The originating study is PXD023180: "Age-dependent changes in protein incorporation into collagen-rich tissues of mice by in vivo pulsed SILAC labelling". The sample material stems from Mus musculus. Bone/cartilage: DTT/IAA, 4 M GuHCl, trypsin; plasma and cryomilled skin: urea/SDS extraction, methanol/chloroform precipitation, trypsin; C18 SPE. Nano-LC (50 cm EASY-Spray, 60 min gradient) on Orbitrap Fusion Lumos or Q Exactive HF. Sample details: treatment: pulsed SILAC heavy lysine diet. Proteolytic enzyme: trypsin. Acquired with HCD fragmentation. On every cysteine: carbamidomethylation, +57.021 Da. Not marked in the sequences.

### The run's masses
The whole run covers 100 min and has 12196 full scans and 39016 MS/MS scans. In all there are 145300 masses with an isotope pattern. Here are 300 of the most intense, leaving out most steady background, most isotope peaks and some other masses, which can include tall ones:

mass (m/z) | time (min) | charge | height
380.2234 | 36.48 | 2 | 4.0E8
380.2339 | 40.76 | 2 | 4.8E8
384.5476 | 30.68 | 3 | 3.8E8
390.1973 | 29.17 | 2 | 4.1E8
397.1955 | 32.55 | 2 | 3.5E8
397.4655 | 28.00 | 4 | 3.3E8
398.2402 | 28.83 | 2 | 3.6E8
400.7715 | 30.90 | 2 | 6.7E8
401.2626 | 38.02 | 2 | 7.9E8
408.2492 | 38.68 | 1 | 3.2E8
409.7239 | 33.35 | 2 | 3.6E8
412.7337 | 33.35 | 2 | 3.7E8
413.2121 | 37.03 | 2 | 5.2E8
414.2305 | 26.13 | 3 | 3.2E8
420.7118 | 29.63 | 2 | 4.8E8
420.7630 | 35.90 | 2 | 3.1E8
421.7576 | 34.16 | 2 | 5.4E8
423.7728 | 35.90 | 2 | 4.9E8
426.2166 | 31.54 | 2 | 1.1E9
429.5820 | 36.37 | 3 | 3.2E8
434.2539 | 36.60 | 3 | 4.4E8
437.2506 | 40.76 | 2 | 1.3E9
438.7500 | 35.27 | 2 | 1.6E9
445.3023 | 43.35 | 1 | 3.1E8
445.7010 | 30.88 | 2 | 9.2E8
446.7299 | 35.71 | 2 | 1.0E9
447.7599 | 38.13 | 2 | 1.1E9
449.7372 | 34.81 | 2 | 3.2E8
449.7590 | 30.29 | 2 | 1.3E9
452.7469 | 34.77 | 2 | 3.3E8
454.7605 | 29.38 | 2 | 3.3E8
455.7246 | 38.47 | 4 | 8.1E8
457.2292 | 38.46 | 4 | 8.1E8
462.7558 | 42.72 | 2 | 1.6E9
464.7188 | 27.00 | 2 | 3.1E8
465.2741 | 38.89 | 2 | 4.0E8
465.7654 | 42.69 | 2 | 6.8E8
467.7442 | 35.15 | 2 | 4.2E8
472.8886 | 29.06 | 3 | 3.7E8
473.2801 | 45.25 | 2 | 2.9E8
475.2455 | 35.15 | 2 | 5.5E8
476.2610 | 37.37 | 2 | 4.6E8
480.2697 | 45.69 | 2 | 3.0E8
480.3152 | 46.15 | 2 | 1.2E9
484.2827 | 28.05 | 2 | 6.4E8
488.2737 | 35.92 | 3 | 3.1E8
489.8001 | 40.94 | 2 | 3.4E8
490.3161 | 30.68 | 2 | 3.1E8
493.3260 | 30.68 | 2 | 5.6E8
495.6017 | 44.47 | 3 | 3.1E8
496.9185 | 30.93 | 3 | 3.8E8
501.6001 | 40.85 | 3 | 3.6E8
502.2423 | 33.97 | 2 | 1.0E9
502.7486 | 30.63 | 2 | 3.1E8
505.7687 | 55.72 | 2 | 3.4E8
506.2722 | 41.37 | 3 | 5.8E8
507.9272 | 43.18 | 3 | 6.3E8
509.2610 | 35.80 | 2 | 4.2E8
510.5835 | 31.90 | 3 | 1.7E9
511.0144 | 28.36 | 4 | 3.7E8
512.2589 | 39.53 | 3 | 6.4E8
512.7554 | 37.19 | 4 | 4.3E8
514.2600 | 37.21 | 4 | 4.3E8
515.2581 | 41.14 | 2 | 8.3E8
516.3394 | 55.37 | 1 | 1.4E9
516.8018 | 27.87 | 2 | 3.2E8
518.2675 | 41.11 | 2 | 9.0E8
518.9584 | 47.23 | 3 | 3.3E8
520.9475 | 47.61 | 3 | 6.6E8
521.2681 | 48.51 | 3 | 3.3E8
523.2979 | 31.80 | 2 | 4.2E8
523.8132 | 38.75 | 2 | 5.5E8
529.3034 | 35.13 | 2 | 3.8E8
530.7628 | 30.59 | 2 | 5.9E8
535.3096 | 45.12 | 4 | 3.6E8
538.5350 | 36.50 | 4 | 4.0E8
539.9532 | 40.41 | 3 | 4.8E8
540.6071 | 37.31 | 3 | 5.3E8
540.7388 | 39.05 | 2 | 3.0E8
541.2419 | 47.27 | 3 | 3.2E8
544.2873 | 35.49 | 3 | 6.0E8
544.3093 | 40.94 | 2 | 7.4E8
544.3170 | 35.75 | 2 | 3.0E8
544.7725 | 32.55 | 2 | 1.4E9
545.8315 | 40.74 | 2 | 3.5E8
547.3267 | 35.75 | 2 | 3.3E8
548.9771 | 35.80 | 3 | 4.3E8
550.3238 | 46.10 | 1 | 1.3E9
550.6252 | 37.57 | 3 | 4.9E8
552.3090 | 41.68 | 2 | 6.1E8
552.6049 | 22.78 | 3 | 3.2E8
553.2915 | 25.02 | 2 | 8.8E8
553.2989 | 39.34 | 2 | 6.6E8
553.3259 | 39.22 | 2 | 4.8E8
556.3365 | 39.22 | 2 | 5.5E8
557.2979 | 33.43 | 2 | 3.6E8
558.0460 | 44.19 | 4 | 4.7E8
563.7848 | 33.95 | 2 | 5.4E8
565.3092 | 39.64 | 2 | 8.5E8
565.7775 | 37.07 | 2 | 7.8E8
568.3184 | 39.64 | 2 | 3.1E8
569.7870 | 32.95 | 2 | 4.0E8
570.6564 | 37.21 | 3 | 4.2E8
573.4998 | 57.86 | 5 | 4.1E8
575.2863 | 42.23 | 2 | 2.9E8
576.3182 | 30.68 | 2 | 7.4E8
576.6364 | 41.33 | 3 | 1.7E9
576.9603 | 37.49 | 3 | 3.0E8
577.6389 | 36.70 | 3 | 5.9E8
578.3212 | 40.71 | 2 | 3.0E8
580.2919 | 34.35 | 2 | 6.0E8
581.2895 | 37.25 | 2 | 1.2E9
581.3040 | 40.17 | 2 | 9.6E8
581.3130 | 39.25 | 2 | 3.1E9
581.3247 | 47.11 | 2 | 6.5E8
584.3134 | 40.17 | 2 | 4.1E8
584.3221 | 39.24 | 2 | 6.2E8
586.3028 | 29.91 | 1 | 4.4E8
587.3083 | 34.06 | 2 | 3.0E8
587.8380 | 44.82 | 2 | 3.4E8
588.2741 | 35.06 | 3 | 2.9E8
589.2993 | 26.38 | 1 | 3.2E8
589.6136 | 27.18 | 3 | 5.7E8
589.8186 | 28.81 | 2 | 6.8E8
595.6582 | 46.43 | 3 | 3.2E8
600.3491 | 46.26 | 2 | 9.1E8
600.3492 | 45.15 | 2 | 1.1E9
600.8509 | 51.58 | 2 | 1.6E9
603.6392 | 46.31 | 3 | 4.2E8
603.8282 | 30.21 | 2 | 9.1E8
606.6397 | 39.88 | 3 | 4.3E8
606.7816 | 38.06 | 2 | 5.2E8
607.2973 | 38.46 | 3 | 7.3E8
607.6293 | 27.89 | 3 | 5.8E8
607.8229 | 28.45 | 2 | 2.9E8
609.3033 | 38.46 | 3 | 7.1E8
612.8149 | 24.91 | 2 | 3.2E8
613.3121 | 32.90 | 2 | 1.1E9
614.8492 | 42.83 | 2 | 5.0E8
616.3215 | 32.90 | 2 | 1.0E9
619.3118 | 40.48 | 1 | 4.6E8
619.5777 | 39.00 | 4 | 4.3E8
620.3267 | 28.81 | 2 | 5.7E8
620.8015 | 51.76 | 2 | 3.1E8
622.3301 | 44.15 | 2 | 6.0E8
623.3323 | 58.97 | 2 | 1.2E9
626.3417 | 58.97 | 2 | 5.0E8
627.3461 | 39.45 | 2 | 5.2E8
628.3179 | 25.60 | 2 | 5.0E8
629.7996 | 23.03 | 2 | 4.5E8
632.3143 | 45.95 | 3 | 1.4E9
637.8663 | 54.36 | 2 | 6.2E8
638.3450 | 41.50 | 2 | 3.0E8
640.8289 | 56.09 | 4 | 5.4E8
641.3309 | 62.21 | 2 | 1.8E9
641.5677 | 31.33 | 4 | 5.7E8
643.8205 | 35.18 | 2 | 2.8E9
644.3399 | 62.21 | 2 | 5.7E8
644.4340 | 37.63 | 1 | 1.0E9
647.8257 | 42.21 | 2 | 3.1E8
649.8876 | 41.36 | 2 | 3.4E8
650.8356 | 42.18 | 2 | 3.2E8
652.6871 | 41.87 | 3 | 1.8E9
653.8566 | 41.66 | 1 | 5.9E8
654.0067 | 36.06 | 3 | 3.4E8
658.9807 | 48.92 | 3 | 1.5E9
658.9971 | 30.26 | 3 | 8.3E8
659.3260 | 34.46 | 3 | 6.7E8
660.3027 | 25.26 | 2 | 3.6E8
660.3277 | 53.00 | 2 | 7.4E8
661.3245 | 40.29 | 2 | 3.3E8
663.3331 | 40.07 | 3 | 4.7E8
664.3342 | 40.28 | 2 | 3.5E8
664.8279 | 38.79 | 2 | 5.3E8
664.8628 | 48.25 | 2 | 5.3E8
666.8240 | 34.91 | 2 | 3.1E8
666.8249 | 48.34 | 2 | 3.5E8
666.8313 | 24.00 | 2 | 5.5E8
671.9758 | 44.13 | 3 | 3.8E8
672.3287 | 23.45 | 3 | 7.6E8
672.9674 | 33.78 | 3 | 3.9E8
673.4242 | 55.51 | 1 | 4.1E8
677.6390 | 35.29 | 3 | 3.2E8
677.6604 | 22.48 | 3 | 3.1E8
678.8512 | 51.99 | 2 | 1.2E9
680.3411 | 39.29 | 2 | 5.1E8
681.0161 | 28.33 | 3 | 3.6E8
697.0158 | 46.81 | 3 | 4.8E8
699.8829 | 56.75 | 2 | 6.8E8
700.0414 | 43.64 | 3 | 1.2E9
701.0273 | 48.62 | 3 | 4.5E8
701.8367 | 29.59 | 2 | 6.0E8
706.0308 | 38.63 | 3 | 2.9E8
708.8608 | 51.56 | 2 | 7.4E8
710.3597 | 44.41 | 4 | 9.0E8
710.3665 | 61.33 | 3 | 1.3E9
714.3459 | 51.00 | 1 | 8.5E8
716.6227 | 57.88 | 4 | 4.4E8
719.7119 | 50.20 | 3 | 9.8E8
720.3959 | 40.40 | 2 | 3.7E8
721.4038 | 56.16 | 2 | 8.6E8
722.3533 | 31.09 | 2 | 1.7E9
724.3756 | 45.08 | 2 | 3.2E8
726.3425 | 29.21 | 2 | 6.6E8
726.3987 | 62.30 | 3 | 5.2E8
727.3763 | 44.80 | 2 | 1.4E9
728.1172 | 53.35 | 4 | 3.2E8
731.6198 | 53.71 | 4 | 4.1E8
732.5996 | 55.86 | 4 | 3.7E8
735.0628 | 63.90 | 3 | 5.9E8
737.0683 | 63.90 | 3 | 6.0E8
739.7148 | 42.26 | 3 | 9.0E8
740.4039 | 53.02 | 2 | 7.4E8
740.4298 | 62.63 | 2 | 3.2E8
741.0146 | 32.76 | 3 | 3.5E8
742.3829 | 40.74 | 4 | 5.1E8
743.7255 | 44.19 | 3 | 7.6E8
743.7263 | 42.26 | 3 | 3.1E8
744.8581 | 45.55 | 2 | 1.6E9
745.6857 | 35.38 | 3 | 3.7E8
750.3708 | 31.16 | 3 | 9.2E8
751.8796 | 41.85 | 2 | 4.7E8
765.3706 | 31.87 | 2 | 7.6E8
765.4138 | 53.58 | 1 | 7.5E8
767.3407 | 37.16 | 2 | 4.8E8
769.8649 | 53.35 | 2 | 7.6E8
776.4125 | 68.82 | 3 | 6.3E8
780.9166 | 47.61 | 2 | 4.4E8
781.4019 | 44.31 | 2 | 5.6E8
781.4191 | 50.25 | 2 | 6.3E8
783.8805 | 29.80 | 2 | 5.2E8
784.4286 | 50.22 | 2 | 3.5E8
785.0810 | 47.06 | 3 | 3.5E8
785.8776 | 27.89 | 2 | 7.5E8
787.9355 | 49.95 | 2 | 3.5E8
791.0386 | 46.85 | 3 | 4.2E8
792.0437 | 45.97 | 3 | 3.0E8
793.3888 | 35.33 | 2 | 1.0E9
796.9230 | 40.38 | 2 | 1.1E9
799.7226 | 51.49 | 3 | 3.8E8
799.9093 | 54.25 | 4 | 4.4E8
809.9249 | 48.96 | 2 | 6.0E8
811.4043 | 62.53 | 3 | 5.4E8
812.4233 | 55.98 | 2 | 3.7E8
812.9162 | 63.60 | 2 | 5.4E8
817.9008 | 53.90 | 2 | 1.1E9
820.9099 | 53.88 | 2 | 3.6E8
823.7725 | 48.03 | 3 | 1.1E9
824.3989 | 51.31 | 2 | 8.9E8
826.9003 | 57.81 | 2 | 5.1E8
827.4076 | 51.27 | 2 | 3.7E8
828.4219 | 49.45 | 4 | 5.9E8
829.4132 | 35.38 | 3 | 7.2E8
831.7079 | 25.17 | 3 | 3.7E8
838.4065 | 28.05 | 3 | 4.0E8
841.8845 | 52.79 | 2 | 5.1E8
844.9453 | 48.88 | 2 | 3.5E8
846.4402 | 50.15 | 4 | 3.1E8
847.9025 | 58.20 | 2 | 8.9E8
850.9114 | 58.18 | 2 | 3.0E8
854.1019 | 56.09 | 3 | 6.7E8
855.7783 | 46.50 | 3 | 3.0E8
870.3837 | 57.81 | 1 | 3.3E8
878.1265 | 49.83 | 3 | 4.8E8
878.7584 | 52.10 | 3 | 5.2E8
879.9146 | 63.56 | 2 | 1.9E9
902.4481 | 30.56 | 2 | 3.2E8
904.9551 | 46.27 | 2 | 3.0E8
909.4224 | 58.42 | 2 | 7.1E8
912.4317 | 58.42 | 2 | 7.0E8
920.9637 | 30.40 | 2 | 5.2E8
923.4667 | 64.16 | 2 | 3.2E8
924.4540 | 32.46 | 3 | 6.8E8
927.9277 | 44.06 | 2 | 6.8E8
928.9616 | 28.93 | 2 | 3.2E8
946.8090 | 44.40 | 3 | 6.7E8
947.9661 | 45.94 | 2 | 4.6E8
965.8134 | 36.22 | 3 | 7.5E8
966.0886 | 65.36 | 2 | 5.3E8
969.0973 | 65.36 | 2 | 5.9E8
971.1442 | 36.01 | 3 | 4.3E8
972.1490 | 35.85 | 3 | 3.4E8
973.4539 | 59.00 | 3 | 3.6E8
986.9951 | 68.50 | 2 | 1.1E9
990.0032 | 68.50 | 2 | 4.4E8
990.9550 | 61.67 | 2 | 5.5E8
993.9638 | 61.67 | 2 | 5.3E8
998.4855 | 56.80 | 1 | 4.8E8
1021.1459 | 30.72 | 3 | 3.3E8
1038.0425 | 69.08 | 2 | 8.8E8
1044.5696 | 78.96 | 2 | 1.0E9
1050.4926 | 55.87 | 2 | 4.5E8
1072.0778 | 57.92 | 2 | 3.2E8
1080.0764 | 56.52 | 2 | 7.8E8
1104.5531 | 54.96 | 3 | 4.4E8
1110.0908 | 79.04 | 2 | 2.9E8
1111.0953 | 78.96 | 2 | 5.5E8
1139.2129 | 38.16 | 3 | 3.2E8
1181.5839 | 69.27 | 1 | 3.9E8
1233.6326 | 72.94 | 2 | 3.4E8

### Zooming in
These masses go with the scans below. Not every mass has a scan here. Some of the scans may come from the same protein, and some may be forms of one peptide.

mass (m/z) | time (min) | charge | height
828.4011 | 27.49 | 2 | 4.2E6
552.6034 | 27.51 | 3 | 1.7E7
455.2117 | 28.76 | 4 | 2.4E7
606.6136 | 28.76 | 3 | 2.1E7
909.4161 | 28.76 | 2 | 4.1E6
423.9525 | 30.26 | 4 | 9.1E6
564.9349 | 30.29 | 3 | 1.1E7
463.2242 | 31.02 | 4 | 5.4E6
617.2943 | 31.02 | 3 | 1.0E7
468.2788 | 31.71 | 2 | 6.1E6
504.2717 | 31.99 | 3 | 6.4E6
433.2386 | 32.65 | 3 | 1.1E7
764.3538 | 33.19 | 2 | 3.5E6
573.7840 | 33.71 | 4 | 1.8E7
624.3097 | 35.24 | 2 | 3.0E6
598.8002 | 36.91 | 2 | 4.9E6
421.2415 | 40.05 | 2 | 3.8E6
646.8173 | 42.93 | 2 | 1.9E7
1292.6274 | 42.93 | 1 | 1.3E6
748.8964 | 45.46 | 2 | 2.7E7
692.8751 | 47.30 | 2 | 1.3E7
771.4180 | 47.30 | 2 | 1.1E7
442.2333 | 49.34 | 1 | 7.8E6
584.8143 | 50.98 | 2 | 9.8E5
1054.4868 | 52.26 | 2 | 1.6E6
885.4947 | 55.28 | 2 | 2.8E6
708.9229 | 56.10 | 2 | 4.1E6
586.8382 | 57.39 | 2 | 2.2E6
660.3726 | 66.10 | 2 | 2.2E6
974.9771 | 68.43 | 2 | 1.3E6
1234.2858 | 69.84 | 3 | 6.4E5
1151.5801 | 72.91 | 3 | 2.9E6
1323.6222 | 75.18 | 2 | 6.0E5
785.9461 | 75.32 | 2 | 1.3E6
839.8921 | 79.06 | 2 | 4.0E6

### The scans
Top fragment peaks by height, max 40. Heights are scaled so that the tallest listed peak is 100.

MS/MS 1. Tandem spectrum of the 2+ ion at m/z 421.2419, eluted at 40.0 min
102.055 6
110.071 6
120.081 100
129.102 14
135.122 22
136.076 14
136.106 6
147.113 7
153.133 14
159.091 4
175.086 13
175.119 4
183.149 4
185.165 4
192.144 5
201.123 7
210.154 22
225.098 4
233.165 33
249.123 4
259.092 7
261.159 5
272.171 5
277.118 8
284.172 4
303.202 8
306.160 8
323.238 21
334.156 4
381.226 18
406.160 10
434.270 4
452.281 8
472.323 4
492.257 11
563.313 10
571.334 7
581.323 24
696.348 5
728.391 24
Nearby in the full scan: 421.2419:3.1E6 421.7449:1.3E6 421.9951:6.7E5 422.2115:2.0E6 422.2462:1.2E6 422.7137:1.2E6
Hits:
1. LFEELGK(+6.02) 99%
Protein: Calcium/calmodulin-dependent protein kinase type II subunit alpha (Camk2a, P11798) (or a close relative)
Assigned peaks:
120.081,F immonium
233.165,a2
728.391,y6
581.323,y5
210.154,y2
135.122,y1-H2O
323.238,y3
153.133,y1
563.313,y5-H2O
406.160,int. FEE
452.281,y4
277.118,int. FE
259.092,int. EE
136.106,y1-NH3
102.055,E immonium
192.144,y2-H2O
261.159,b2
434.270,y4-H2O
249.123,int. FE-CO

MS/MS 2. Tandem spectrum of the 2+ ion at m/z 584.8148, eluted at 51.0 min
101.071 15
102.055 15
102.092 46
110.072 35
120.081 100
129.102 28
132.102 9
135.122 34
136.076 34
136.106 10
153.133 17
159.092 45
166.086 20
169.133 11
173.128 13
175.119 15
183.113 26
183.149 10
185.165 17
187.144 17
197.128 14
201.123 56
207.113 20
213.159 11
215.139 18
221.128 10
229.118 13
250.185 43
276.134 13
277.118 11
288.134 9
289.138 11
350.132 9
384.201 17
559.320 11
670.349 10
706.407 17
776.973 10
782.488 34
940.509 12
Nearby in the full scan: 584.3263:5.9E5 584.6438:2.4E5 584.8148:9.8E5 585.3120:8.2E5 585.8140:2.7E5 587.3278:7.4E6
Hits:
1. EVSFDVELPK(+6.02) 60%
Protein: Inter-alpha-trypsin inhibitor heavy chain H3 (Itih3, Q61704), if the peptide is right
Assigned peaks:
120.081,F immonium
201.123,a2
250.185,y2
135.122,y1-H2O
153.133,y1
706.407,y6
102.055,a1
229.118,b2
940.509,y8
136.106,y1-NH3
350.132,int. SFD

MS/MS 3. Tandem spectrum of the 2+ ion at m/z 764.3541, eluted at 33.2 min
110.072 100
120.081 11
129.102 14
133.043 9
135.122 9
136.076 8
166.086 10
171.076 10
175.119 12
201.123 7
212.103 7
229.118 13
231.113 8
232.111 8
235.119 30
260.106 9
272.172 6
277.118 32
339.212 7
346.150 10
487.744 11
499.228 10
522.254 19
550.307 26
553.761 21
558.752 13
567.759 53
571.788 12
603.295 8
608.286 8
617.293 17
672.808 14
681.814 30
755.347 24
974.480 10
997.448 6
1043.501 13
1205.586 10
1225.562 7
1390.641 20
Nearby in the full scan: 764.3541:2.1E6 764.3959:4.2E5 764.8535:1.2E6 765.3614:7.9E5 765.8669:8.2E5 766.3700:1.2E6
Hits:
1. HPERPGASAACVEF 90%
Protein: Cartilage intermediate layer protein 2 (Cilp2, D3Z7H8)
Assigned peaks:
110.072,H immonium
567.759,b11 2+
277.118,y2-H2O
235.119,b2
681.814,b13 2+
755.347,precursor-H2O 2+
1390.641,y13
617.293,b12 2+
672.808,b13-H2O 2+
558.752,b11-H2O 2+
229.118,int. VE
120.081,F immonium
487.744,b10 2+
166.086,y1
346.150,b3-H2O
974.480,b10
133.043,C(cam) immonium
260.106,int. CV
608.286,b12-H2O 2+
232.111,int. CV-CO
201.123,int. VE-CO

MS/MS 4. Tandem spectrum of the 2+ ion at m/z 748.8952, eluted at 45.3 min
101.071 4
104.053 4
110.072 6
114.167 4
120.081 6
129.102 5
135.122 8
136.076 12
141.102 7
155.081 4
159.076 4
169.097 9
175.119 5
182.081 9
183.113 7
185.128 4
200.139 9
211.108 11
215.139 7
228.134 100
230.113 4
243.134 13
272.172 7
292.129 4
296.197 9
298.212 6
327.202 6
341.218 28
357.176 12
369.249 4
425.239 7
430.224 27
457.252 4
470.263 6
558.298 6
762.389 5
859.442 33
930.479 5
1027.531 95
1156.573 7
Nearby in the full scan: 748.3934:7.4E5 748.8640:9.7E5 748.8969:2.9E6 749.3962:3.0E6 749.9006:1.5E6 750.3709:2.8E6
Hits:
1. LNLEPAPGFTANPR 99%
Protein: Cartilage intermediate layer protein 2 (Cilp2, D3Z7H8)
Assigned peaks:
228.134,b2
1027.531,y10
859.442,y8
341.218,b3
430.224,y8 2+
243.134,int. LE
357.176,int. NLE
211.108,b2-NH3
200.139,a2
169.097,int. PA
141.102,int. PA-CO
1156.573,y11
272.172,y2
215.139,int. LE-CO
558.298,y5
120.081,F immonium
470.263,b4
762.389,y7
930.479,y9
175.119,y1
155.081,int. PG
457.252,y4

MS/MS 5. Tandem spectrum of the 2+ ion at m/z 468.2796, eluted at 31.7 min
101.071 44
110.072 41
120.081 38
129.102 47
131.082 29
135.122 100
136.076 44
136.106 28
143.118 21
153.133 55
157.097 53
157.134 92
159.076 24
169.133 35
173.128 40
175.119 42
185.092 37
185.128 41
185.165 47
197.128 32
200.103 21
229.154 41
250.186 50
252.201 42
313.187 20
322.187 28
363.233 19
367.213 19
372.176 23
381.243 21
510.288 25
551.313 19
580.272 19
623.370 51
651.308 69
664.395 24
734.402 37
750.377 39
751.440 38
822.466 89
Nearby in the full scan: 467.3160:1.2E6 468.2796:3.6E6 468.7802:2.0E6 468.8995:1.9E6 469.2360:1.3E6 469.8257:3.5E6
Hits:
1. IAQLEEVK(+6.02) 99%
Protein: ATP synthase peripheral stalk subunit b, mitochondrial (Atp5pb, Q9CQQ7)
Assigned peaks:
135.122,y1-H2O
157.134,a2
822.466,y7
153.133,y1
623.370,y5
101.071,Q immonium
252.201,y2
185.128,b2
734.402,y6-NH3
136.106,y1-NH3
510.288,y4
372.176,int. LEE
381.243,y3
313.187,b3
363.233,y3-H2O
367.213,y6-H2O 2+

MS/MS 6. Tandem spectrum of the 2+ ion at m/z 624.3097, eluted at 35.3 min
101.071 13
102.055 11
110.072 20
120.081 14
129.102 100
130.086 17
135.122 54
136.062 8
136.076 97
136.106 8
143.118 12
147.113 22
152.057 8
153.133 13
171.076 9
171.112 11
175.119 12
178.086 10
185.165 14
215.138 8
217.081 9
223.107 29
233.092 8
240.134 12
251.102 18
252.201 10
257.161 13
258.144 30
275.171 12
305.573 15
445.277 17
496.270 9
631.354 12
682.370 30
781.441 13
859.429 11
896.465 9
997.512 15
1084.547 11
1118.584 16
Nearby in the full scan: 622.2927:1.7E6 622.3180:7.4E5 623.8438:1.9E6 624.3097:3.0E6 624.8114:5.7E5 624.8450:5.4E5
Hits:
1. YSTDVSVDEVK(+6.02) 99%
Protein: Glutamate dehydrogenase 1, mitochondrial (Glud1, P26443)
Assigned peaks:
136.076,Y immonium
135.122,y1-H2O
682.370,y6
223.107,a2
251.102,b2
997.512,y9
781.441,y7
153.133,y1
102.055,E immonium
1084.547,y10
252.201,y2
496.270,y4
896.465,y8
233.092,b2-H2O
136.106,y1-NH3

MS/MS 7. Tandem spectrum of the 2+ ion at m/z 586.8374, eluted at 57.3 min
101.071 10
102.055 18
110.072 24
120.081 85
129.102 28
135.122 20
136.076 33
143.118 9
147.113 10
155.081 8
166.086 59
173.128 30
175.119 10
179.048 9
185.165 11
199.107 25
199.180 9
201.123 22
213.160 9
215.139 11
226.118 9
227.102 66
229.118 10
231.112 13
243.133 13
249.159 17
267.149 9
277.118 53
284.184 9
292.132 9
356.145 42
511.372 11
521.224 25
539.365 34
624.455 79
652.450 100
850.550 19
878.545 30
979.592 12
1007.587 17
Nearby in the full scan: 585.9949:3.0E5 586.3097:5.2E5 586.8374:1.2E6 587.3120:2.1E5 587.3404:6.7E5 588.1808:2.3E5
Hits:
1. VRLGLIPEEF 75%
Protein: ATP synthase peripheral stalk subunit b, mitochondrial (Atp5pb, Q9CQQ7), if the peptide is right
Assigned peaks:
652.450,b6
120.081,F immonium
624.455,a6
166.086,y1
277.118,y2-H2O
356.145,int. PEE
539.365,b5
878.545,b8
521.224,y4
850.550,a8
102.055,E immonium
1007.587,b9
979.592,a9
511.372,a5

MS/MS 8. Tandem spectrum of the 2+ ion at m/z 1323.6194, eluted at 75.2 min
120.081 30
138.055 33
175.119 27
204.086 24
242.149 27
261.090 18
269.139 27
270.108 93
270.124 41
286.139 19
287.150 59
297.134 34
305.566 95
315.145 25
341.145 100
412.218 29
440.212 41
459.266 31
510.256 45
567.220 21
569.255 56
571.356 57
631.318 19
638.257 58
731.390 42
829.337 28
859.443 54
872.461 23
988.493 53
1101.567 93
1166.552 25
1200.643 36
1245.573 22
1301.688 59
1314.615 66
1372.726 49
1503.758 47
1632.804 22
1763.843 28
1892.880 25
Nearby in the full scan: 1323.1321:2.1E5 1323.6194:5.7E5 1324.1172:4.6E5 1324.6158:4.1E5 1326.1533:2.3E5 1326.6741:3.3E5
Hits:
1. QWPGDAVEMEMATVLEQCPSIVR 99%
Protein: Tropomodulin-4 (Tmod4, Q9JLH8)
Assigned peaks:
341.145,int. PGDA
270.108,int. PGD
1101.567,y9
1314.615,precursor-H2O 2+
287.150,a2
1301.688,y11
638.257,b6-NH3
571.356,y5
569.255,int. PGDAVE
859.443,y7
988.493,y8
1372.726,y12
1503.758,y13
731.390,y6
440.212,int. PGDAV
1200.643,y10
297.134,b2-H2O
1763.843,y15
175.119,y1
315.145,b2
1892.880,y16
1166.552,y21 2+
1632.804,y14
567.220,b5-NH3
286.139,int. DAV
261.090,int. EM

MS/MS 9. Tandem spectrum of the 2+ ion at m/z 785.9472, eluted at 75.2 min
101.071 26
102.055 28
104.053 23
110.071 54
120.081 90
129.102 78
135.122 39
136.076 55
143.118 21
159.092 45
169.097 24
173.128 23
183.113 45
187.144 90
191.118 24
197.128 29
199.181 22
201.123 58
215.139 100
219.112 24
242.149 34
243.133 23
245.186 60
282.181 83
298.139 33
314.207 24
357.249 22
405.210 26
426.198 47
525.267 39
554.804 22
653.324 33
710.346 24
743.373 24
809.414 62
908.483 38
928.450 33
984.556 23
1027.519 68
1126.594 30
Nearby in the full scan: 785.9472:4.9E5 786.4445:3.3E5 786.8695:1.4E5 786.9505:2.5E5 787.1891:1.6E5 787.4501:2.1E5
Hits:
1. FAPAEQVQGVVVTLL 90%
Protein: Cartilage intermediate layer protein 2 (Cilp2, D3Z7H8)
Assigned peaks:
120.081,F immonium
1027.519,b10
245.186,y2
426.198,int. PAEQ
525.267,int. PAEQV
298.139,int. PAE
928.450,b9
653.324,int. PAEQVQ
1126.594,b11
102.055,E immonium
101.071,Q immonium
219.112,b2
191.118,a2
314.207,int. VTL
743.373,b7

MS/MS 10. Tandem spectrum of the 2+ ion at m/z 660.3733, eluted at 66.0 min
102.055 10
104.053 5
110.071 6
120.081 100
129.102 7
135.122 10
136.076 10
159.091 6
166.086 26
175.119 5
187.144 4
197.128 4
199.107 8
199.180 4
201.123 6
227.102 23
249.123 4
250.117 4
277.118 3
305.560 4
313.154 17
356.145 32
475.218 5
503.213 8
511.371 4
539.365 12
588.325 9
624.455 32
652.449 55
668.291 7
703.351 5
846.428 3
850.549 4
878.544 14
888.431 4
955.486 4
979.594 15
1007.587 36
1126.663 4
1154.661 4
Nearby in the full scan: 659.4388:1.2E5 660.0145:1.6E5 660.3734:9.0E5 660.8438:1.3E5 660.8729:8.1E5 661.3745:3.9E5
Hits:
1. VRLGLIPEEFF 99%
Protein: ATP synthase peripheral stalk subunit b, mitochondrial (Atp5pb, Q9CQQ7)
Assigned peaks:
120.081,F immonium
652.449,b6
1007.587,b9
624.455,a6
356.145,int. PEE
166.086,y1
227.102,int. PE
313.154,y2
979.594,a9
878.544,b8
539.365,b5
102.055,E immonium
503.213,int. PEEF
199.107,int. PE-CO
668.291,y5
511.371,a5
249.123,int. EF-CO
850.549,a8
1126.663,a10
1154.661,b10
277.118,int. EF

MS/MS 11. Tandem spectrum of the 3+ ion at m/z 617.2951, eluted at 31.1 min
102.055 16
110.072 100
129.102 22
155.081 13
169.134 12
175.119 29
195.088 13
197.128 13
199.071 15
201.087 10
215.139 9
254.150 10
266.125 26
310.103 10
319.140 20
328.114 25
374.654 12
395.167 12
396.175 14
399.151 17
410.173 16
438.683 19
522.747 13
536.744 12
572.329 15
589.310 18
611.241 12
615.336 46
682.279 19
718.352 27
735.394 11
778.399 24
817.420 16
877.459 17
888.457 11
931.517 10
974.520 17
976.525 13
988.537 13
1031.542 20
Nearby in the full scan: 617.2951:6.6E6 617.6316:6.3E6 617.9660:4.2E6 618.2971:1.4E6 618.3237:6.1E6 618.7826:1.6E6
Hits:
1. AGHESEAHGPVYPWR(+0.98)R 90%
Protein: Cartilage intermediate layer protein 2 (Cilp2, D3Z7H8)
Assigned peaks:
110.072,H immonium
615.336,y4
175.119,y1
266.125,b3
778.399,y5
1031.542,y8
682.279,b7
438.683,b9 2+
974.520,y7
102.055,E immonium
410.173,b8 2+
195.088,int. GH
155.081,int. GP
197.128,int. PV
611.241,b6
169.134,int. PV-CO
395.167,b4
536.744,b11 2+
254.150,int. GPV
201.087,int. EA

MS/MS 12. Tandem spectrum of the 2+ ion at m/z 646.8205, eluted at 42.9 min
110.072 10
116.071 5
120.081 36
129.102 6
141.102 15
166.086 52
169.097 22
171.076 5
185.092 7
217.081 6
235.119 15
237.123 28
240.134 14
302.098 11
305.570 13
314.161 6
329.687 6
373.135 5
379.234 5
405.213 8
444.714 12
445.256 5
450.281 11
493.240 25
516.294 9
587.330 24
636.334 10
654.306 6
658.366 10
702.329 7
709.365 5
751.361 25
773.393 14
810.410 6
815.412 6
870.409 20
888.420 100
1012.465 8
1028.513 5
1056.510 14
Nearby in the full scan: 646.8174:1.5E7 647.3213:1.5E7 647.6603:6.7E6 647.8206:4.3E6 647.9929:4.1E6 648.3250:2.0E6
Hits:
1. HPPLAAADDPAAF 99%
Protein: Cartilage intermediate layer protein 2 (Cilp2, D3Z7H8)
Assigned peaks:
888.420,b9
166.086,y1
120.081,F immonium
237.123,y2
493.240,b10 2+
587.330,b6
169.097,int. PA
870.409,b9-H2O
141.102,int. PA-CO
235.119,b2
773.393,b8
240.134,int. PAA
1056.510,b11
444.714,b9 2+
302.098,int. ADD
658.366,b7
110.072,H immonium
516.294,b5
405.213,y4
314.161,b3-H2O
329.687,b7 2+
373.135,int. AADD
445.256,b4
379.234,int. PPLA
1028.513,a11

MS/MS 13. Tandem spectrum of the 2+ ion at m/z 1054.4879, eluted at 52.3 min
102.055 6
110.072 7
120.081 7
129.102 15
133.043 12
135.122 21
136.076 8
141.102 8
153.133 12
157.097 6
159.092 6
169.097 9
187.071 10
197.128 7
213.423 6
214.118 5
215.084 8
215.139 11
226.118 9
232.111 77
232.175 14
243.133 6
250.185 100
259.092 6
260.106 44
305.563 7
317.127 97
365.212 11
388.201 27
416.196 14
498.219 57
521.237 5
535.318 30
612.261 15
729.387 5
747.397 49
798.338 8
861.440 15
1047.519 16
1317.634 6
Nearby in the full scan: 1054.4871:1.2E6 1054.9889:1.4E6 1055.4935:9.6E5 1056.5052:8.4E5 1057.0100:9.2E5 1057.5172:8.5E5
Hits:
1. CVGVGESDGSIWNPDGIDPK(+6.02) 99%
Protein: Glutamate dehydrogenase 1, mitochondrial (Glud1, P26443)
Assigned peaks:
250.185,y2
317.127,b3
232.111,a2
498.219,int. PDGID
747.397,y7
260.106,b2
535.318,y5
388.201,a4
135.122,y1-H2O
1047.519,y9
861.440,y8
129.102,int. VG-CO
416.196,b4
232.175,y2-H2O
133.043,a1
153.133,y1
365.212,y3
187.071,int. GE
102.055,E immonium
157.097,int. VG
159.092,W immonium
214.118,int. GVG
729.387,y7-H2O

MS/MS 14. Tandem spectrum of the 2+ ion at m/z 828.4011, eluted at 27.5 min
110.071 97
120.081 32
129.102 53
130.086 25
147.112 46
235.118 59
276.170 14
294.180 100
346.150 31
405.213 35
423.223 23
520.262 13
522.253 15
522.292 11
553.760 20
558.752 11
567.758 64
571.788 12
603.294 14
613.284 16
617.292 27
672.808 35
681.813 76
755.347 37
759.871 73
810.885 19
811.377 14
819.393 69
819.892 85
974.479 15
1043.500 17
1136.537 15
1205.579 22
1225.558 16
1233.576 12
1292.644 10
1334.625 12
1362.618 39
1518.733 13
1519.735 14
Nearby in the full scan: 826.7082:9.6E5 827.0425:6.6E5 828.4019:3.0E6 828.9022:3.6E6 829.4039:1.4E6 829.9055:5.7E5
Against scan 3, the neutral mass is about 128.09 Da heavier. Recurring here: that scan's b2, b10, b11 2+, b12 2+ and b13 2+. Shifted by that mass: scan 3's y1 to 294.180 (y2 here), y13 to 1518.733 (y14 here).
Hits:
1. HPERPGASAACVEFK 99%
Protein: Cartilage intermediate layer protein 2 (Cilp2, D3Z7H8)
Assigned peaks:
294.180,y2
110.071,H immonium
819.892,precursor-NH3 2+
681.813,b13 2+
759.871,y14 2+
819.393,precursor-H2O 2+
567.758,b11 2+
235.118,b2
129.102,y1-H2O
147.112,y1
1362.618,b13
755.347,b14 2+
405.213,y3-H2O
672.808,b13-H2O 2+
120.081,F immonium
346.150,b3-H2O
617.292,b12 2+
130.086,y1-NH3
423.223,y3
1205.579,a12
1136.537,y11
974.479,b10
276.170,y2-H2O
1519.735,y14 isotope
520.262,b4
1518.733,y14
1233.576,b12
1334.625,a13
558.752,b11-H2O 2+
522.292,y4
1292.644,y12

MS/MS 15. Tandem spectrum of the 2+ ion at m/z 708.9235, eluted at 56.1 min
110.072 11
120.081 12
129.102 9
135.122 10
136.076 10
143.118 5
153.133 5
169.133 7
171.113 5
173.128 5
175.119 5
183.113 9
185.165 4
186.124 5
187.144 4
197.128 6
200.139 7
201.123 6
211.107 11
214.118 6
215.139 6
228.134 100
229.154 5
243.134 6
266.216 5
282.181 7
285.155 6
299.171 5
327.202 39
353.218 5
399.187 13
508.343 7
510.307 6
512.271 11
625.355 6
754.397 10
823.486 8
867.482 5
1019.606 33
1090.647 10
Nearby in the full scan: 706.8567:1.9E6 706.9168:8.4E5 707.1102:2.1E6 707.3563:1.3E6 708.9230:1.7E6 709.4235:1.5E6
Hits:
1. LNVAPVSDIIEIK(+6.02) 99%
Protein: Electron transfer flavoprotein subunit alpha, mitochondrial (Etfa, Q99LC5)
Assigned peaks:
228.134,b2
327.202,b3
1019.606,y9
399.187,int. PVSD
512.271,int. PVSDI
211.107,b2-NH3
1090.647,y10
135.122,y1-H2O
823.486,y7
169.133,int. PV-CO
200.139,a2
508.343,y4
625.355,int. PVSDII
285.155,int. NVA
197.128,int. PV
510.307,y9 2+
215.139,int. IE-CO
214.118,int. NV
243.134,int. IE
153.133,y1
171.113,int. VA
266.216,y2
186.124,int. NV-CO
143.118,int. VA-CO

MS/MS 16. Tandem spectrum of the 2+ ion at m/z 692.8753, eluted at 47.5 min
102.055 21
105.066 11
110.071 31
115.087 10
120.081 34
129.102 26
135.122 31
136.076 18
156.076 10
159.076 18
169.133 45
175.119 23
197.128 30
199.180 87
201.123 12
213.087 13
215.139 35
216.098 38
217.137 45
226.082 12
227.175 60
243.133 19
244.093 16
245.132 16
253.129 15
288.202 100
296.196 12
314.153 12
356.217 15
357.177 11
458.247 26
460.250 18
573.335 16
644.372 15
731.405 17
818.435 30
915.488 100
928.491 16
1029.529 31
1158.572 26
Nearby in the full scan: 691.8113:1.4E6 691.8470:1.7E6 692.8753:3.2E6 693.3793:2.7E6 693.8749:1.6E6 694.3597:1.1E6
Hits:
1. LLENPSSALGDIR 99%
Protein: Cartilage intermediate layer protein 2 (Cilp2, D3Z7H8)
Assigned peaks:
288.202,y2
915.488,y9
199.180,a2
227.175,b2
216.098,int. EN-CO
215.139,int. LE-CO
1029.529,y10
818.435,y8
458.247,y9 2+
1158.572,y11
175.119,y1
102.055,E immonium
243.133,int. LE
159.076,int. SA
460.250,y4
731.405,y7
244.093,int. EN
573.335,y5
644.372,y6
356.217,b3
226.082,int. EN-H2O
357.177,int. LEN

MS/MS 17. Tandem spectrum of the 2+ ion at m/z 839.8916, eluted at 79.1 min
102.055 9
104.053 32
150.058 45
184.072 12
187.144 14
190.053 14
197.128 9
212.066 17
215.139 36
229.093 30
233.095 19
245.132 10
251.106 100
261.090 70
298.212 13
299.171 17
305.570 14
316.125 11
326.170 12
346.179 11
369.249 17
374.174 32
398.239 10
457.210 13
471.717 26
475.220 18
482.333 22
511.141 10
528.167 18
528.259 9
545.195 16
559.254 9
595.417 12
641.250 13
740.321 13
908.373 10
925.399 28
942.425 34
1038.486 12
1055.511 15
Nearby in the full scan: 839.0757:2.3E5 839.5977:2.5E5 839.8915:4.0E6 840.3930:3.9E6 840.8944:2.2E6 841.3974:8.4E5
Hits:
1. NNSNDIVNAIMELTM 99%
Protein: Nascent polypeptide-associated complex subunit alpha (Naca, Q60817)
Assigned peaks:
251.106,y2
261.090,int. ME
150.058,y1
215.139,int. LT
942.425,b9
374.174,int. IME
104.053,M immonium
229.093,b2
925.399,b9-NH3
233.095,y2-H2O
475.220,y4-H2O
528.167,b5-NH3
212.066,b2-NH3
299.171,int. NAI
545.195,b5
1055.511,b10
187.144,int. LT-CO
740.321,b7-NH3
641.250,b6-NH3
1038.486,b10-NH3
316.125,b3
346.179,y3-H2O
245.132,int. IM
398.239,int. IVNA
102.055,E immonium
197.128,int. LT-H2O

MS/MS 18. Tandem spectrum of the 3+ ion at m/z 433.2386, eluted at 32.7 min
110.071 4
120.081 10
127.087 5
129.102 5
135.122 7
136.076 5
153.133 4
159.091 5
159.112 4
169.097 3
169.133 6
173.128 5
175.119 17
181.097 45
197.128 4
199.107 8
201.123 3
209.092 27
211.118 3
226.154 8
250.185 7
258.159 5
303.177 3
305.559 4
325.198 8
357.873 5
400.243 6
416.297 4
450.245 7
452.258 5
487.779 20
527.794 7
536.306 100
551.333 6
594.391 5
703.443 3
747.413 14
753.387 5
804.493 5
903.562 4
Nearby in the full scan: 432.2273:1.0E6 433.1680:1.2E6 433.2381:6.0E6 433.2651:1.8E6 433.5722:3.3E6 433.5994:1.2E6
Hits:
1. EPPARPSLFQR 99%
Protein: Cartilage intermediate layer protein 2 (Cilp2, D3Z7H8)
Assigned peaks:
536.306,y9 2+
209.092,b2-H2O
487.779,y8 2+
175.119,y1
747.413,y6
120.081,F immonium
325.198,int. PAR
199.107,a2
450.245,y3
527.794,y9-NH3 2+
452.258,y7 2+
173.128,int. SL-CO
357.873,y9 3+
169.097,int. PA
201.123,int. SL
303.177,y2
Probable second peptide in the scan: VPPTVTSTVLKR (3+, m/z 433.27): b2 197.128, y3 416.297, y6 703.443, y7 804.493, y8 903.562

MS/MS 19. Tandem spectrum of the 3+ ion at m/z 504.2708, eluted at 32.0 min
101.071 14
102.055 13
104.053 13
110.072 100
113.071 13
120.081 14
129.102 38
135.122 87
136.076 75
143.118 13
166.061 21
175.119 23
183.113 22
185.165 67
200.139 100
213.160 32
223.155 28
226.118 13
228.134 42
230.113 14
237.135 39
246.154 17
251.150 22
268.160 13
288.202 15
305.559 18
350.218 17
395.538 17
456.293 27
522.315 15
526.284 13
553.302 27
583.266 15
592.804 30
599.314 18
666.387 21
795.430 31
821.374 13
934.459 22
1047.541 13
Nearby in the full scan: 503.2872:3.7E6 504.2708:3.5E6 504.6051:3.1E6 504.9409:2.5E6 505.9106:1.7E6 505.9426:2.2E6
Hits:
1. NLVHIITHGEEK(+6.02)D 99%
Protein: Myosin regulatory light chain 2, ventricular/cardiac muscle isoform (Myl2, P51667)
Assigned peaks:
200.139,a2
110.072,H immonium
228.134,b2
592.804,y10 2+
934.459,y8
350.218,int. LVH
395.538,y10 3+
583.266,y5
821.374,y7
1047.541,y9
268.160,y2
102.055,E immonium

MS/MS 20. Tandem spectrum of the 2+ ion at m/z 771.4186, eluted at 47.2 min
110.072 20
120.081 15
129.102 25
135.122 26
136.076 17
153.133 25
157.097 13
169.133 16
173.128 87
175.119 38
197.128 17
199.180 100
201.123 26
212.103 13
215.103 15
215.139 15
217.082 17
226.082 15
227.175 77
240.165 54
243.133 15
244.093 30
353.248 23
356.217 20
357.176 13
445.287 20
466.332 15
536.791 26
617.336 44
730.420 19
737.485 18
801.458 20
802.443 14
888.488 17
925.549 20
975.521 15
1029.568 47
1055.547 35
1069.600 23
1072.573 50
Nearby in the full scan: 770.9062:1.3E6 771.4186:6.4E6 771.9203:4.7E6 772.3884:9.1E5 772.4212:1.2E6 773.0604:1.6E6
Against scan 16, the neutral mass is about 157.09 Da heavier. Shared peaks include that scan's b2, b3 and y1. Moved by the same mass: scan 16's y2 to 445.287 (y3 here), y4 to 617.336 (y5 here), y5 to 730.420 (y6 here), y6 to 801.458 (y7 here), y7 to 888.488 (y8 here).
Hits:
1. LLENPSSALGDIR(+0.98)R 90%
Protein: Cartilage intermediate layer protein 2 (Cilp2, D3Z7H8)
Assigned peaks:
199.180,a2
227.175,b2
1072.573,y10
617.336,y5
175.119,y1
1055.547,y10-NH3
244.093,int. EN
536.791,y10 2+
445.287,y3
356.217,b3
801.458,y7
730.420,y6
888.488,y8
975.521,y9
243.133,int. LE
215.139,int. LE-CO
226.082,int. EN-H2O
212.103,int. NP
357.176,int. LEN

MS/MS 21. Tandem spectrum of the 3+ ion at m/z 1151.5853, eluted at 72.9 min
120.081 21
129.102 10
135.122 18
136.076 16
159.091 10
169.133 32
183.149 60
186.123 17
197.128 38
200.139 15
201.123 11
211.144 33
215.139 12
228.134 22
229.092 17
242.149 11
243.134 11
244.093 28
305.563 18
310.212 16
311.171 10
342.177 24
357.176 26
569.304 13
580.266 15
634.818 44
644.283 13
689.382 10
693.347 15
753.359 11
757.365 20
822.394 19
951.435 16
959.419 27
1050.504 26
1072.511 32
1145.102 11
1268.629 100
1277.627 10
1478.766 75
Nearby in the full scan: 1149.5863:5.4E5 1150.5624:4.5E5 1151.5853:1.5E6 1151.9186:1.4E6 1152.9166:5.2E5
Hits:
1. SNDK(+6.02)ELEEVNLNNIQDIPIPVLSDLCEAMK(+6.02) 90%
Protein: Tropomodulin-4 (Tmod4, Q9JLH8)
Assigned peaks:
1268.629,y11
1478.766,y13
183.149,int. IP-CO
634.818,y11 2+
197.128,int. PV
211.144,int. IP
1072.511,y9
169.133,int. PV-CO
244.093,int. QD
959.419,y8
357.176,int. IQD
1050.504,b9
342.177,int. NLN
228.134,int. NL
757.365,y6
822.394,b7
135.122,y1-H2O
229.092,int. NN
951.435,b8
310.212,int. IPV
200.139,int. NL-CO
580.266,b5
693.347,b6
644.283,y5
215.139,int. EL-CO
243.134,int. EL
201.123,int. LS
753.359,b13 2+
1145.102,y20 2+
242.149,int. IQ
1277.627,b11

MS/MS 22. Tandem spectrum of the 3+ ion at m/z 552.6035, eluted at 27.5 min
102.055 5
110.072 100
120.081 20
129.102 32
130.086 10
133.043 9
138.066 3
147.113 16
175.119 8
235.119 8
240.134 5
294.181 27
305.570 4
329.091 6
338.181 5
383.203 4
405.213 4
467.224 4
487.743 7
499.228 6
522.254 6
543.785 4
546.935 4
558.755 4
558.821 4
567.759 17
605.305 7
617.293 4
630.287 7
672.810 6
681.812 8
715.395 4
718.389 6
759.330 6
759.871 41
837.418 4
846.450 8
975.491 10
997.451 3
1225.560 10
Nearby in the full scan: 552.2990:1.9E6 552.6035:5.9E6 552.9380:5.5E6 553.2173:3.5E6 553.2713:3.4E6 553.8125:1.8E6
The same neutral mass as scan 14, in a different charge state and at about the same time. Shared peaks include that scan's b2, b11 2+, b12 2+, b13 2+, y1, y2 and y14 2+.
Hits:
1. HPERPGASAACVEFK 99%
Protein: Cartilage intermediate layer protein 2 (Cilp2, D3Z7H8)
Assigned peaks:
110.072,H immonium
759.871,y14 2+
129.102,y1-H2O
294.181,y2
120.081,F immonium
567.759,b11 2+
147.113,y1
130.086,y1-NH3
133.043,C(cam) immonium
681.812,b13 2+
235.119,b2
487.743,b10 2+
672.810,b13-H2O 2+
102.055,E immonium
405.213,y3-H2O
383.203,int. PER
617.293,b12 2+
558.755,b11-H2O 2+

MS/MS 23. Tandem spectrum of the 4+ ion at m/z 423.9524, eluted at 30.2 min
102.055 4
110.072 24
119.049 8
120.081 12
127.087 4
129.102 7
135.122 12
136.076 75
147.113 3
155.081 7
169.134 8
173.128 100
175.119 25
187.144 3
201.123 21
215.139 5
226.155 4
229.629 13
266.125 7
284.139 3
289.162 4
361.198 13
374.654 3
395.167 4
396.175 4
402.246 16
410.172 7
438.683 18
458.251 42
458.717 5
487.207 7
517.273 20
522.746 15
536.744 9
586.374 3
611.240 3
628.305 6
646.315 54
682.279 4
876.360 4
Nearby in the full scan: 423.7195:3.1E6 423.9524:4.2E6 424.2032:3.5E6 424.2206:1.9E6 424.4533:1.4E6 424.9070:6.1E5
Against scan 11, the neutral mass is about 157.08 Da lighter. Shared peaks include scan 11's b3, b4, b6, b7, b8 2+, b9 2+, b11 2+ and y1. Moved by the same mass: that scan's y4 to 458.251 (y3 here).
Hits:
1. AGHESEAHGPVYPWR 99%
Protein: Cartilage intermediate layer protein 2 (Cilp2, D3Z7H8)
Assigned peaks:
136.076,Y immonium
458.251,y3
175.119,y1
110.072,H immonium
438.683,b9 2+
229.629,y3 2+
361.198,y2
536.744,b11 2+
487.207,b10 2+
155.081,int. GP
410.172,b8 2+
266.125,b3
102.055,E immonium
682.279,b7
127.087,int. GP-CO
395.167,b4
876.360,b9
284.139,int. PW
611.240,b6

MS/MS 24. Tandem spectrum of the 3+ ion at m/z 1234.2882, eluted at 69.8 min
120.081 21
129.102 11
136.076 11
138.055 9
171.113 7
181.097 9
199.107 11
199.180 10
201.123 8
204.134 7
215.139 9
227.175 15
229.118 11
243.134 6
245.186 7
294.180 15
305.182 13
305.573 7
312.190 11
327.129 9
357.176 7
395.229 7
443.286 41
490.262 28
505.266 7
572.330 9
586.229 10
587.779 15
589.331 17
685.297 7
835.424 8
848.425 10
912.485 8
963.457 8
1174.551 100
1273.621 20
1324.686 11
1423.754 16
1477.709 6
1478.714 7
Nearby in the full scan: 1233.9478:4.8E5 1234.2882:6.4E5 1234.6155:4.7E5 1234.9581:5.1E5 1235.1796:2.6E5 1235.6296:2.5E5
Hits:
1. LLYDLADQLHAAVGASRAAVDAGFVPNDMQVGQTGK isolated at M+2 90%
Protein: Electron transfer flavoprotein subunit alpha, mitochondrial (Etfa, Q99LC5)
Assigned peaks:
1174.551,y11
490.262,y5
120.081,F immonium
1273.621,y12
589.331,y6
1423.754,b13
587.779,y11 2+
227.175,b2
305.182,y3
129.102,y1-H2O
136.076,Y immonium
229.118,int. DL
1324.686,b12
199.180,a2
586.229,int. PNDMQ
848.425,y8
327.129,int. PND
201.123,int. DL-CO
963.457,y9
1478.714,y14 isotope
204.134,y2
171.113,int. AV
685.297,int. PNDMQV
505.266,b4
357.176,int. DQL
1477.709,y14

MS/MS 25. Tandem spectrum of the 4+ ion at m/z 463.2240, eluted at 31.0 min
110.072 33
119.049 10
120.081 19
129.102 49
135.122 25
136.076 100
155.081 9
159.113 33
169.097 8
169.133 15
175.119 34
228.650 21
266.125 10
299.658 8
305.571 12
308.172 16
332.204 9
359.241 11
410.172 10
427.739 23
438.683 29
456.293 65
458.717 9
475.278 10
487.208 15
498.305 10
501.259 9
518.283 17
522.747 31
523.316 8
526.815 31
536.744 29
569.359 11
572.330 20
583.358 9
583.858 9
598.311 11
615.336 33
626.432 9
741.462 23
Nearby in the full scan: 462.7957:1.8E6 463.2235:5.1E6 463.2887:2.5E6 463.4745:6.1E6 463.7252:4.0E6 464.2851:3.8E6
Same neutral mass as scan 11, in a different charge state and at about the same time. Shared peaks include scan 11's b3, b8 2+, b9 2+, b11 2+, y1 and y4.
Hits:
1. AGHESEAHGPVYPWR(+0.98)R 90%
Protein: Cartilage intermediate layer protein 2 (Cilp2, D3Z7H8)
Assigned peaks:
136.076,Y immonium
175.119,y1
615.336,y4
110.072,H immonium
438.683,b9 2+
536.744,b11 2+
518.283,y3
308.172,y4 2+
487.208,b10 2+
598.311,y4-NH3
410.172,b8 2+
266.125,b3
332.204,y2
458.717,precursor-H2O 4+
155.081,int. GP
501.259,y3-NH3
299.658,y4-NH3 2+

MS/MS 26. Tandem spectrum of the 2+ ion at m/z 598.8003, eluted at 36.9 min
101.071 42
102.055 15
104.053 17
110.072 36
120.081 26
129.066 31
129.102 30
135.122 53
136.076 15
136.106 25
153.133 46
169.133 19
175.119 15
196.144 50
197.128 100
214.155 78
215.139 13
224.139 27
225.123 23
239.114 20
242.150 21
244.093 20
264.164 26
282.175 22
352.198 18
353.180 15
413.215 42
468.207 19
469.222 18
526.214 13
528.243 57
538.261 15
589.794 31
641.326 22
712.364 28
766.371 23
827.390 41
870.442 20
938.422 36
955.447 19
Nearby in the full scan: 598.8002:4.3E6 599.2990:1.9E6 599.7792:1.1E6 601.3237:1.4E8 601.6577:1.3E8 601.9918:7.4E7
Hits:
1. QIQDAIDMEK(+6.02) 99%
Protein: ATP synthase peripheral stalk subunit b, mitochondrial (Atp5pb, Q9CQQ7)
Assigned peaks:
214.155,a2
528.243,y4
135.122,y1-H2O
153.133,y1
413.215,y3
101.071,a1
827.390,y7
938.422,y8-NH3
589.794,precursor-H2O 2+
712.364,y6
224.139,b2-H2O
264.164,y2-H2O
136.106,y1-NH3
766.371,b7-H2O
225.123,b2-NH3
641.326,y5
282.175,y2
242.150,b2
244.093,int. QD
955.447,y8
468.207,b4-NH3
469.222,y8-H2O 2+
352.198,b3-H2O
104.053,M immonium
353.180,b3-NH3
102.055,E immonium
538.261,b5-H2O

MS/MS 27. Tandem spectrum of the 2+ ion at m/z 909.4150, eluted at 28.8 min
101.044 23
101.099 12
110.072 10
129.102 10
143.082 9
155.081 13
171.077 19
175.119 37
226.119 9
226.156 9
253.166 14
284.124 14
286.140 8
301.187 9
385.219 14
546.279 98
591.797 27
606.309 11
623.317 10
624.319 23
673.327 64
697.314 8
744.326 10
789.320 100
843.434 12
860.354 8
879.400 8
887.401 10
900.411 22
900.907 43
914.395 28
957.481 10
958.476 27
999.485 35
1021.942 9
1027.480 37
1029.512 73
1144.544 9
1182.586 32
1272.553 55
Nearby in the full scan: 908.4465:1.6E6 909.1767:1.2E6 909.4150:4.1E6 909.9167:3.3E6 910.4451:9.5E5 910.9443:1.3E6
Hits:
1. LRDCEDAPVTDSHFR 90%
Protein: Cartilage intermediate layer protein 2 (Cilp2, D3Z7H8)
Assigned peaks:
789.320,b6
546.279,y4
1029.512,y9
1272.553,b11
900.907,precursor-NH3 2+
175.119,y1
958.476,y8
900.411,precursor-H2O 2+
385.219,b3
253.166,b2-NH3
284.124,int. DAP
110.072,H immonium
1144.544,y10
860.354,b7

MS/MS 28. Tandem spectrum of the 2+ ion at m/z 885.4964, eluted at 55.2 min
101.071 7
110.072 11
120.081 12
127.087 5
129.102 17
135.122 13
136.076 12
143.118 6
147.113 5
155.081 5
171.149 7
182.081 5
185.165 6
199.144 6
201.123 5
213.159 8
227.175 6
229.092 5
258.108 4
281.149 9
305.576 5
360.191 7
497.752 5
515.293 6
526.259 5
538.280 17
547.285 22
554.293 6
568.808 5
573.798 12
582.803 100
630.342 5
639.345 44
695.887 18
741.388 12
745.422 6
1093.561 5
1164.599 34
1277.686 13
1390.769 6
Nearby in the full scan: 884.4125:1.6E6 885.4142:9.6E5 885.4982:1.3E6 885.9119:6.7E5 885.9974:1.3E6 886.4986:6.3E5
Hits:
1. GITSRPEPPSAAILVVY 99%
Protein: Extended synaptotagmin-1 (Esyt1, Q3U7R1)
Assigned peaks:
582.803,b12 2+
639.345,b13 2+
1164.599,b12
547.285,b11 2+
695.887,b14 2+
538.280,b11-H2O 2+
1277.686,b13
741.388,b7
573.798,b12-H2O 2+
136.076,Y immonium
281.149,y2
213.159,int. LV
171.149,int. VV-CO
1390.769,b14
745.422,b15 2+
143.118,a2
199.144,int. VV
227.175,int. IL
515.293,b5
185.165,int. LV-CO
630.342,b13-H2O 2+
182.081,y1
1093.561,b11

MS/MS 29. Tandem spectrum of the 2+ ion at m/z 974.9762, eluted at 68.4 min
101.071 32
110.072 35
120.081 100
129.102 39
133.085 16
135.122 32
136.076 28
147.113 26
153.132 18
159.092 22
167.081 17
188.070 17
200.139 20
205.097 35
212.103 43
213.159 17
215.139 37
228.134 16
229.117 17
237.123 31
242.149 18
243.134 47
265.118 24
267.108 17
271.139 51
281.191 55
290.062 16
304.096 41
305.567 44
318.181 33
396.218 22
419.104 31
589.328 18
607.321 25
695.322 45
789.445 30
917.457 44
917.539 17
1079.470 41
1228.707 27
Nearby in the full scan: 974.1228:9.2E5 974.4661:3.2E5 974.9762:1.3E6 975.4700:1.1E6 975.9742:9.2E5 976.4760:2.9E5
Hits:
1. DAAHLVNQDDPNVLEIW 85%
Protein: Alanine--tRNA ligase, cytoplasmic (Aars1, Q8BGQ7)
Assigned peaks:
695.322,b13 2+
917.457,y16 2+
1079.470,b10
205.097,y1
110.072,H immonium
318.181,y2
101.071,Q immonium
607.321,b6
159.092,W immonium

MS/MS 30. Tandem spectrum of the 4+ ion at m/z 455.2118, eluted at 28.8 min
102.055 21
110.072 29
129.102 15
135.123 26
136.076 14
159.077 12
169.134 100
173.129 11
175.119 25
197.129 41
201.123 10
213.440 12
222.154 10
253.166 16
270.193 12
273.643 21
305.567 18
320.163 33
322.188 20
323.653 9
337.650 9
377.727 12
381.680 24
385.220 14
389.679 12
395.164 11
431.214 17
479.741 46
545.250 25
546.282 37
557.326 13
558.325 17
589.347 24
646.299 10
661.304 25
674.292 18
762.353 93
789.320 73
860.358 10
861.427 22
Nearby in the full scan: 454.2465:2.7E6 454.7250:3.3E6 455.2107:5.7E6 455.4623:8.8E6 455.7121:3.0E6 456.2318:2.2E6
Same neutral mass as scan 27, at another charge and at about the same time. Recurring here: scan 27's b3, b6, b7, y1 and y4.
Hits:
1. LRDCEDAPVTDSHFR 99%
Protein: Cartilage intermediate layer protein 2 (Cilp2, D3Z7H8)
Assigned peaks:
169.134,int. PV-CO
762.353,y6
789.320,b6
479.741,y8 2+
197.129,int. PV
546.282,y4
320.163,y8 3+
110.072,H immonium
545.250,b4
175.119,y1
661.304,y5
381.680,y6 2+
861.427,y7
102.055,E immonium
273.643,y4 2+
322.188,y2
674.292,b5
431.214,y7 2+
253.166,b2-NH3
385.220,b3
270.193,b2
395.164,b6 2+
173.129,int. VT-CO
201.123,int. VT
646.299,a5
860.358,b7
337.650,b5 2+

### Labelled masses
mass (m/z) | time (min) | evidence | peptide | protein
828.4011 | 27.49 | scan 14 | HPERPGASAACVEFK | Cilp2
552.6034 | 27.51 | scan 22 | HPERPGASAACVEFK | Cilp2
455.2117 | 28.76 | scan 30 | LRDCEDAPVTDSHFR | Cilp2
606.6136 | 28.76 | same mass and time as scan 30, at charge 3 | LRDCEDAPVTDSHFR | Cilp2
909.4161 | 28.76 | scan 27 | LRDCEDAPVTDSHFR | Cilp2
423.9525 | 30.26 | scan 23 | AGHESEAHGPVYPWR | Cilp2
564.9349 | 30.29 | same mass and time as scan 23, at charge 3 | AGHESEAHGPVYPWR | Cilp2
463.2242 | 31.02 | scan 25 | AGHESEAHGPVYPWR(+0.98)R | Cilp2
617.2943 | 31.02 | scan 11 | AGHESEAHGPVYPWR(+0.98)R | Cilp2
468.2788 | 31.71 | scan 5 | IAQLEEVK(+6.02) | Atp5pb
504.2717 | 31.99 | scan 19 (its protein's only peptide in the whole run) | NLVHIITHGEEK(+6.02)D | Myl2 (rests on one peptide)
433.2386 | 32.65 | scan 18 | EPPARPSLFQR | Cilp2
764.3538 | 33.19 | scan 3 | HPERPGASAACVEF | Cilp2
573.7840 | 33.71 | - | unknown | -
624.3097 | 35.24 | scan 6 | YSTDVSVDEVK(+6.02) | Glud1
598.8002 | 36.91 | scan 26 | QIQDAIDMEK(+6.02) | Atp5pb
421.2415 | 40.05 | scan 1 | LFEELGK(+6.02) | Camk2a (or a close relative)
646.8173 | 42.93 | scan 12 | HPPLAAADDPAAF | Cilp2
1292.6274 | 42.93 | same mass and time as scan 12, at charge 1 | HPPLAAADDPAAF | Cilp2
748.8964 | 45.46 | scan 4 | LNLEPAPGFTANPR | Cilp2
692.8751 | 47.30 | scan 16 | LLENPSSALGDIR | Cilp2
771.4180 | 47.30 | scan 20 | LLENPSSALGDIR(+0.98)R | Cilp2
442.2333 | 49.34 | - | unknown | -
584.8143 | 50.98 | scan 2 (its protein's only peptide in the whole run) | EVSFDVELPK(+6.02) (uncertain) | Itih3, if the peptide is right (rests on one peptide)
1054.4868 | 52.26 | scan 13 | CVGVGESDGSIWNPDGIDPK(+6.02) | Glud1
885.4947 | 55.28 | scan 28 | GITSRPEPPSAAILVVY | Esyt1
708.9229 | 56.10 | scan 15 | LNVAPVSDIIEIK(+6.02) | Etfa
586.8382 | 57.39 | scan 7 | VRLGLIPEEF (uncertain) | Atp5pb, if the peptide is right
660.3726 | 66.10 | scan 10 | VRLGLIPEEFF | Atp5pb
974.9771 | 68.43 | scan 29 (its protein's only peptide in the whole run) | DAAHLVNQDDPNVLEIW | Aars1 (rests on one peptide)
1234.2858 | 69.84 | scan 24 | LLYDLADQLHAAVGASRAAVDAGFVPNDMQVGQTGK isolated at M+2 | Etfa
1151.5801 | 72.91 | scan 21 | SNDK(+6.02)ELEEVNLNNIQDIPIPVLSDLCEAMK(+6.02) | Tmod4
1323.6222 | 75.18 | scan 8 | QWPGDAVEMEMATVLEQCPSIVR | Tmod4
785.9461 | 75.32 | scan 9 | FAPAEQVQGVVVTLL | Cilp2
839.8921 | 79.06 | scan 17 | NNSNDIVNAIMELTM | Naca

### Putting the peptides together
- Scans 3, 4, 9, 11, 12, 14, 16, 18, 20, 22, 23, 25, 27 and 30: 11 peptides of Cartilage intermediate layer protein 2 (Cilp2, D3Z7H8). These scans cover residues 755-782, 874-904, 986-1000, 1040-1052 and 1112-1136 of its 1162 residues.
- Scans 5, 10 and 26: 3 peptides of ATP synthase peripheral stalk subunit b, mitochondrial (Atp5pb, Q9CQQ7). These scans cover residues 54-64, 132-139 and 145-154 of its 256 residues. Scan 7 may belong here too.
- Scans 6 and 13: 2 peptides of Glutamate dehydrogenase 1, mitochondrial (Glud1, P26443). These scans cover residues 152-162 and 327-346 of its 558 residues.
- Scans 8 and 21: 2 peptides of Tropomodulin-4 (Tmod4, Q9JLH8). These scans cover residues 192-221 and 292-314 of its 345 residues.
- Scans 15 and 24: 2 peptides of Electron transfer flavoprotein subunit alpha, mitochondrial (Etfa, Q99LC5). These scans cover residues 127-139 and 233-268 of its 333 residues.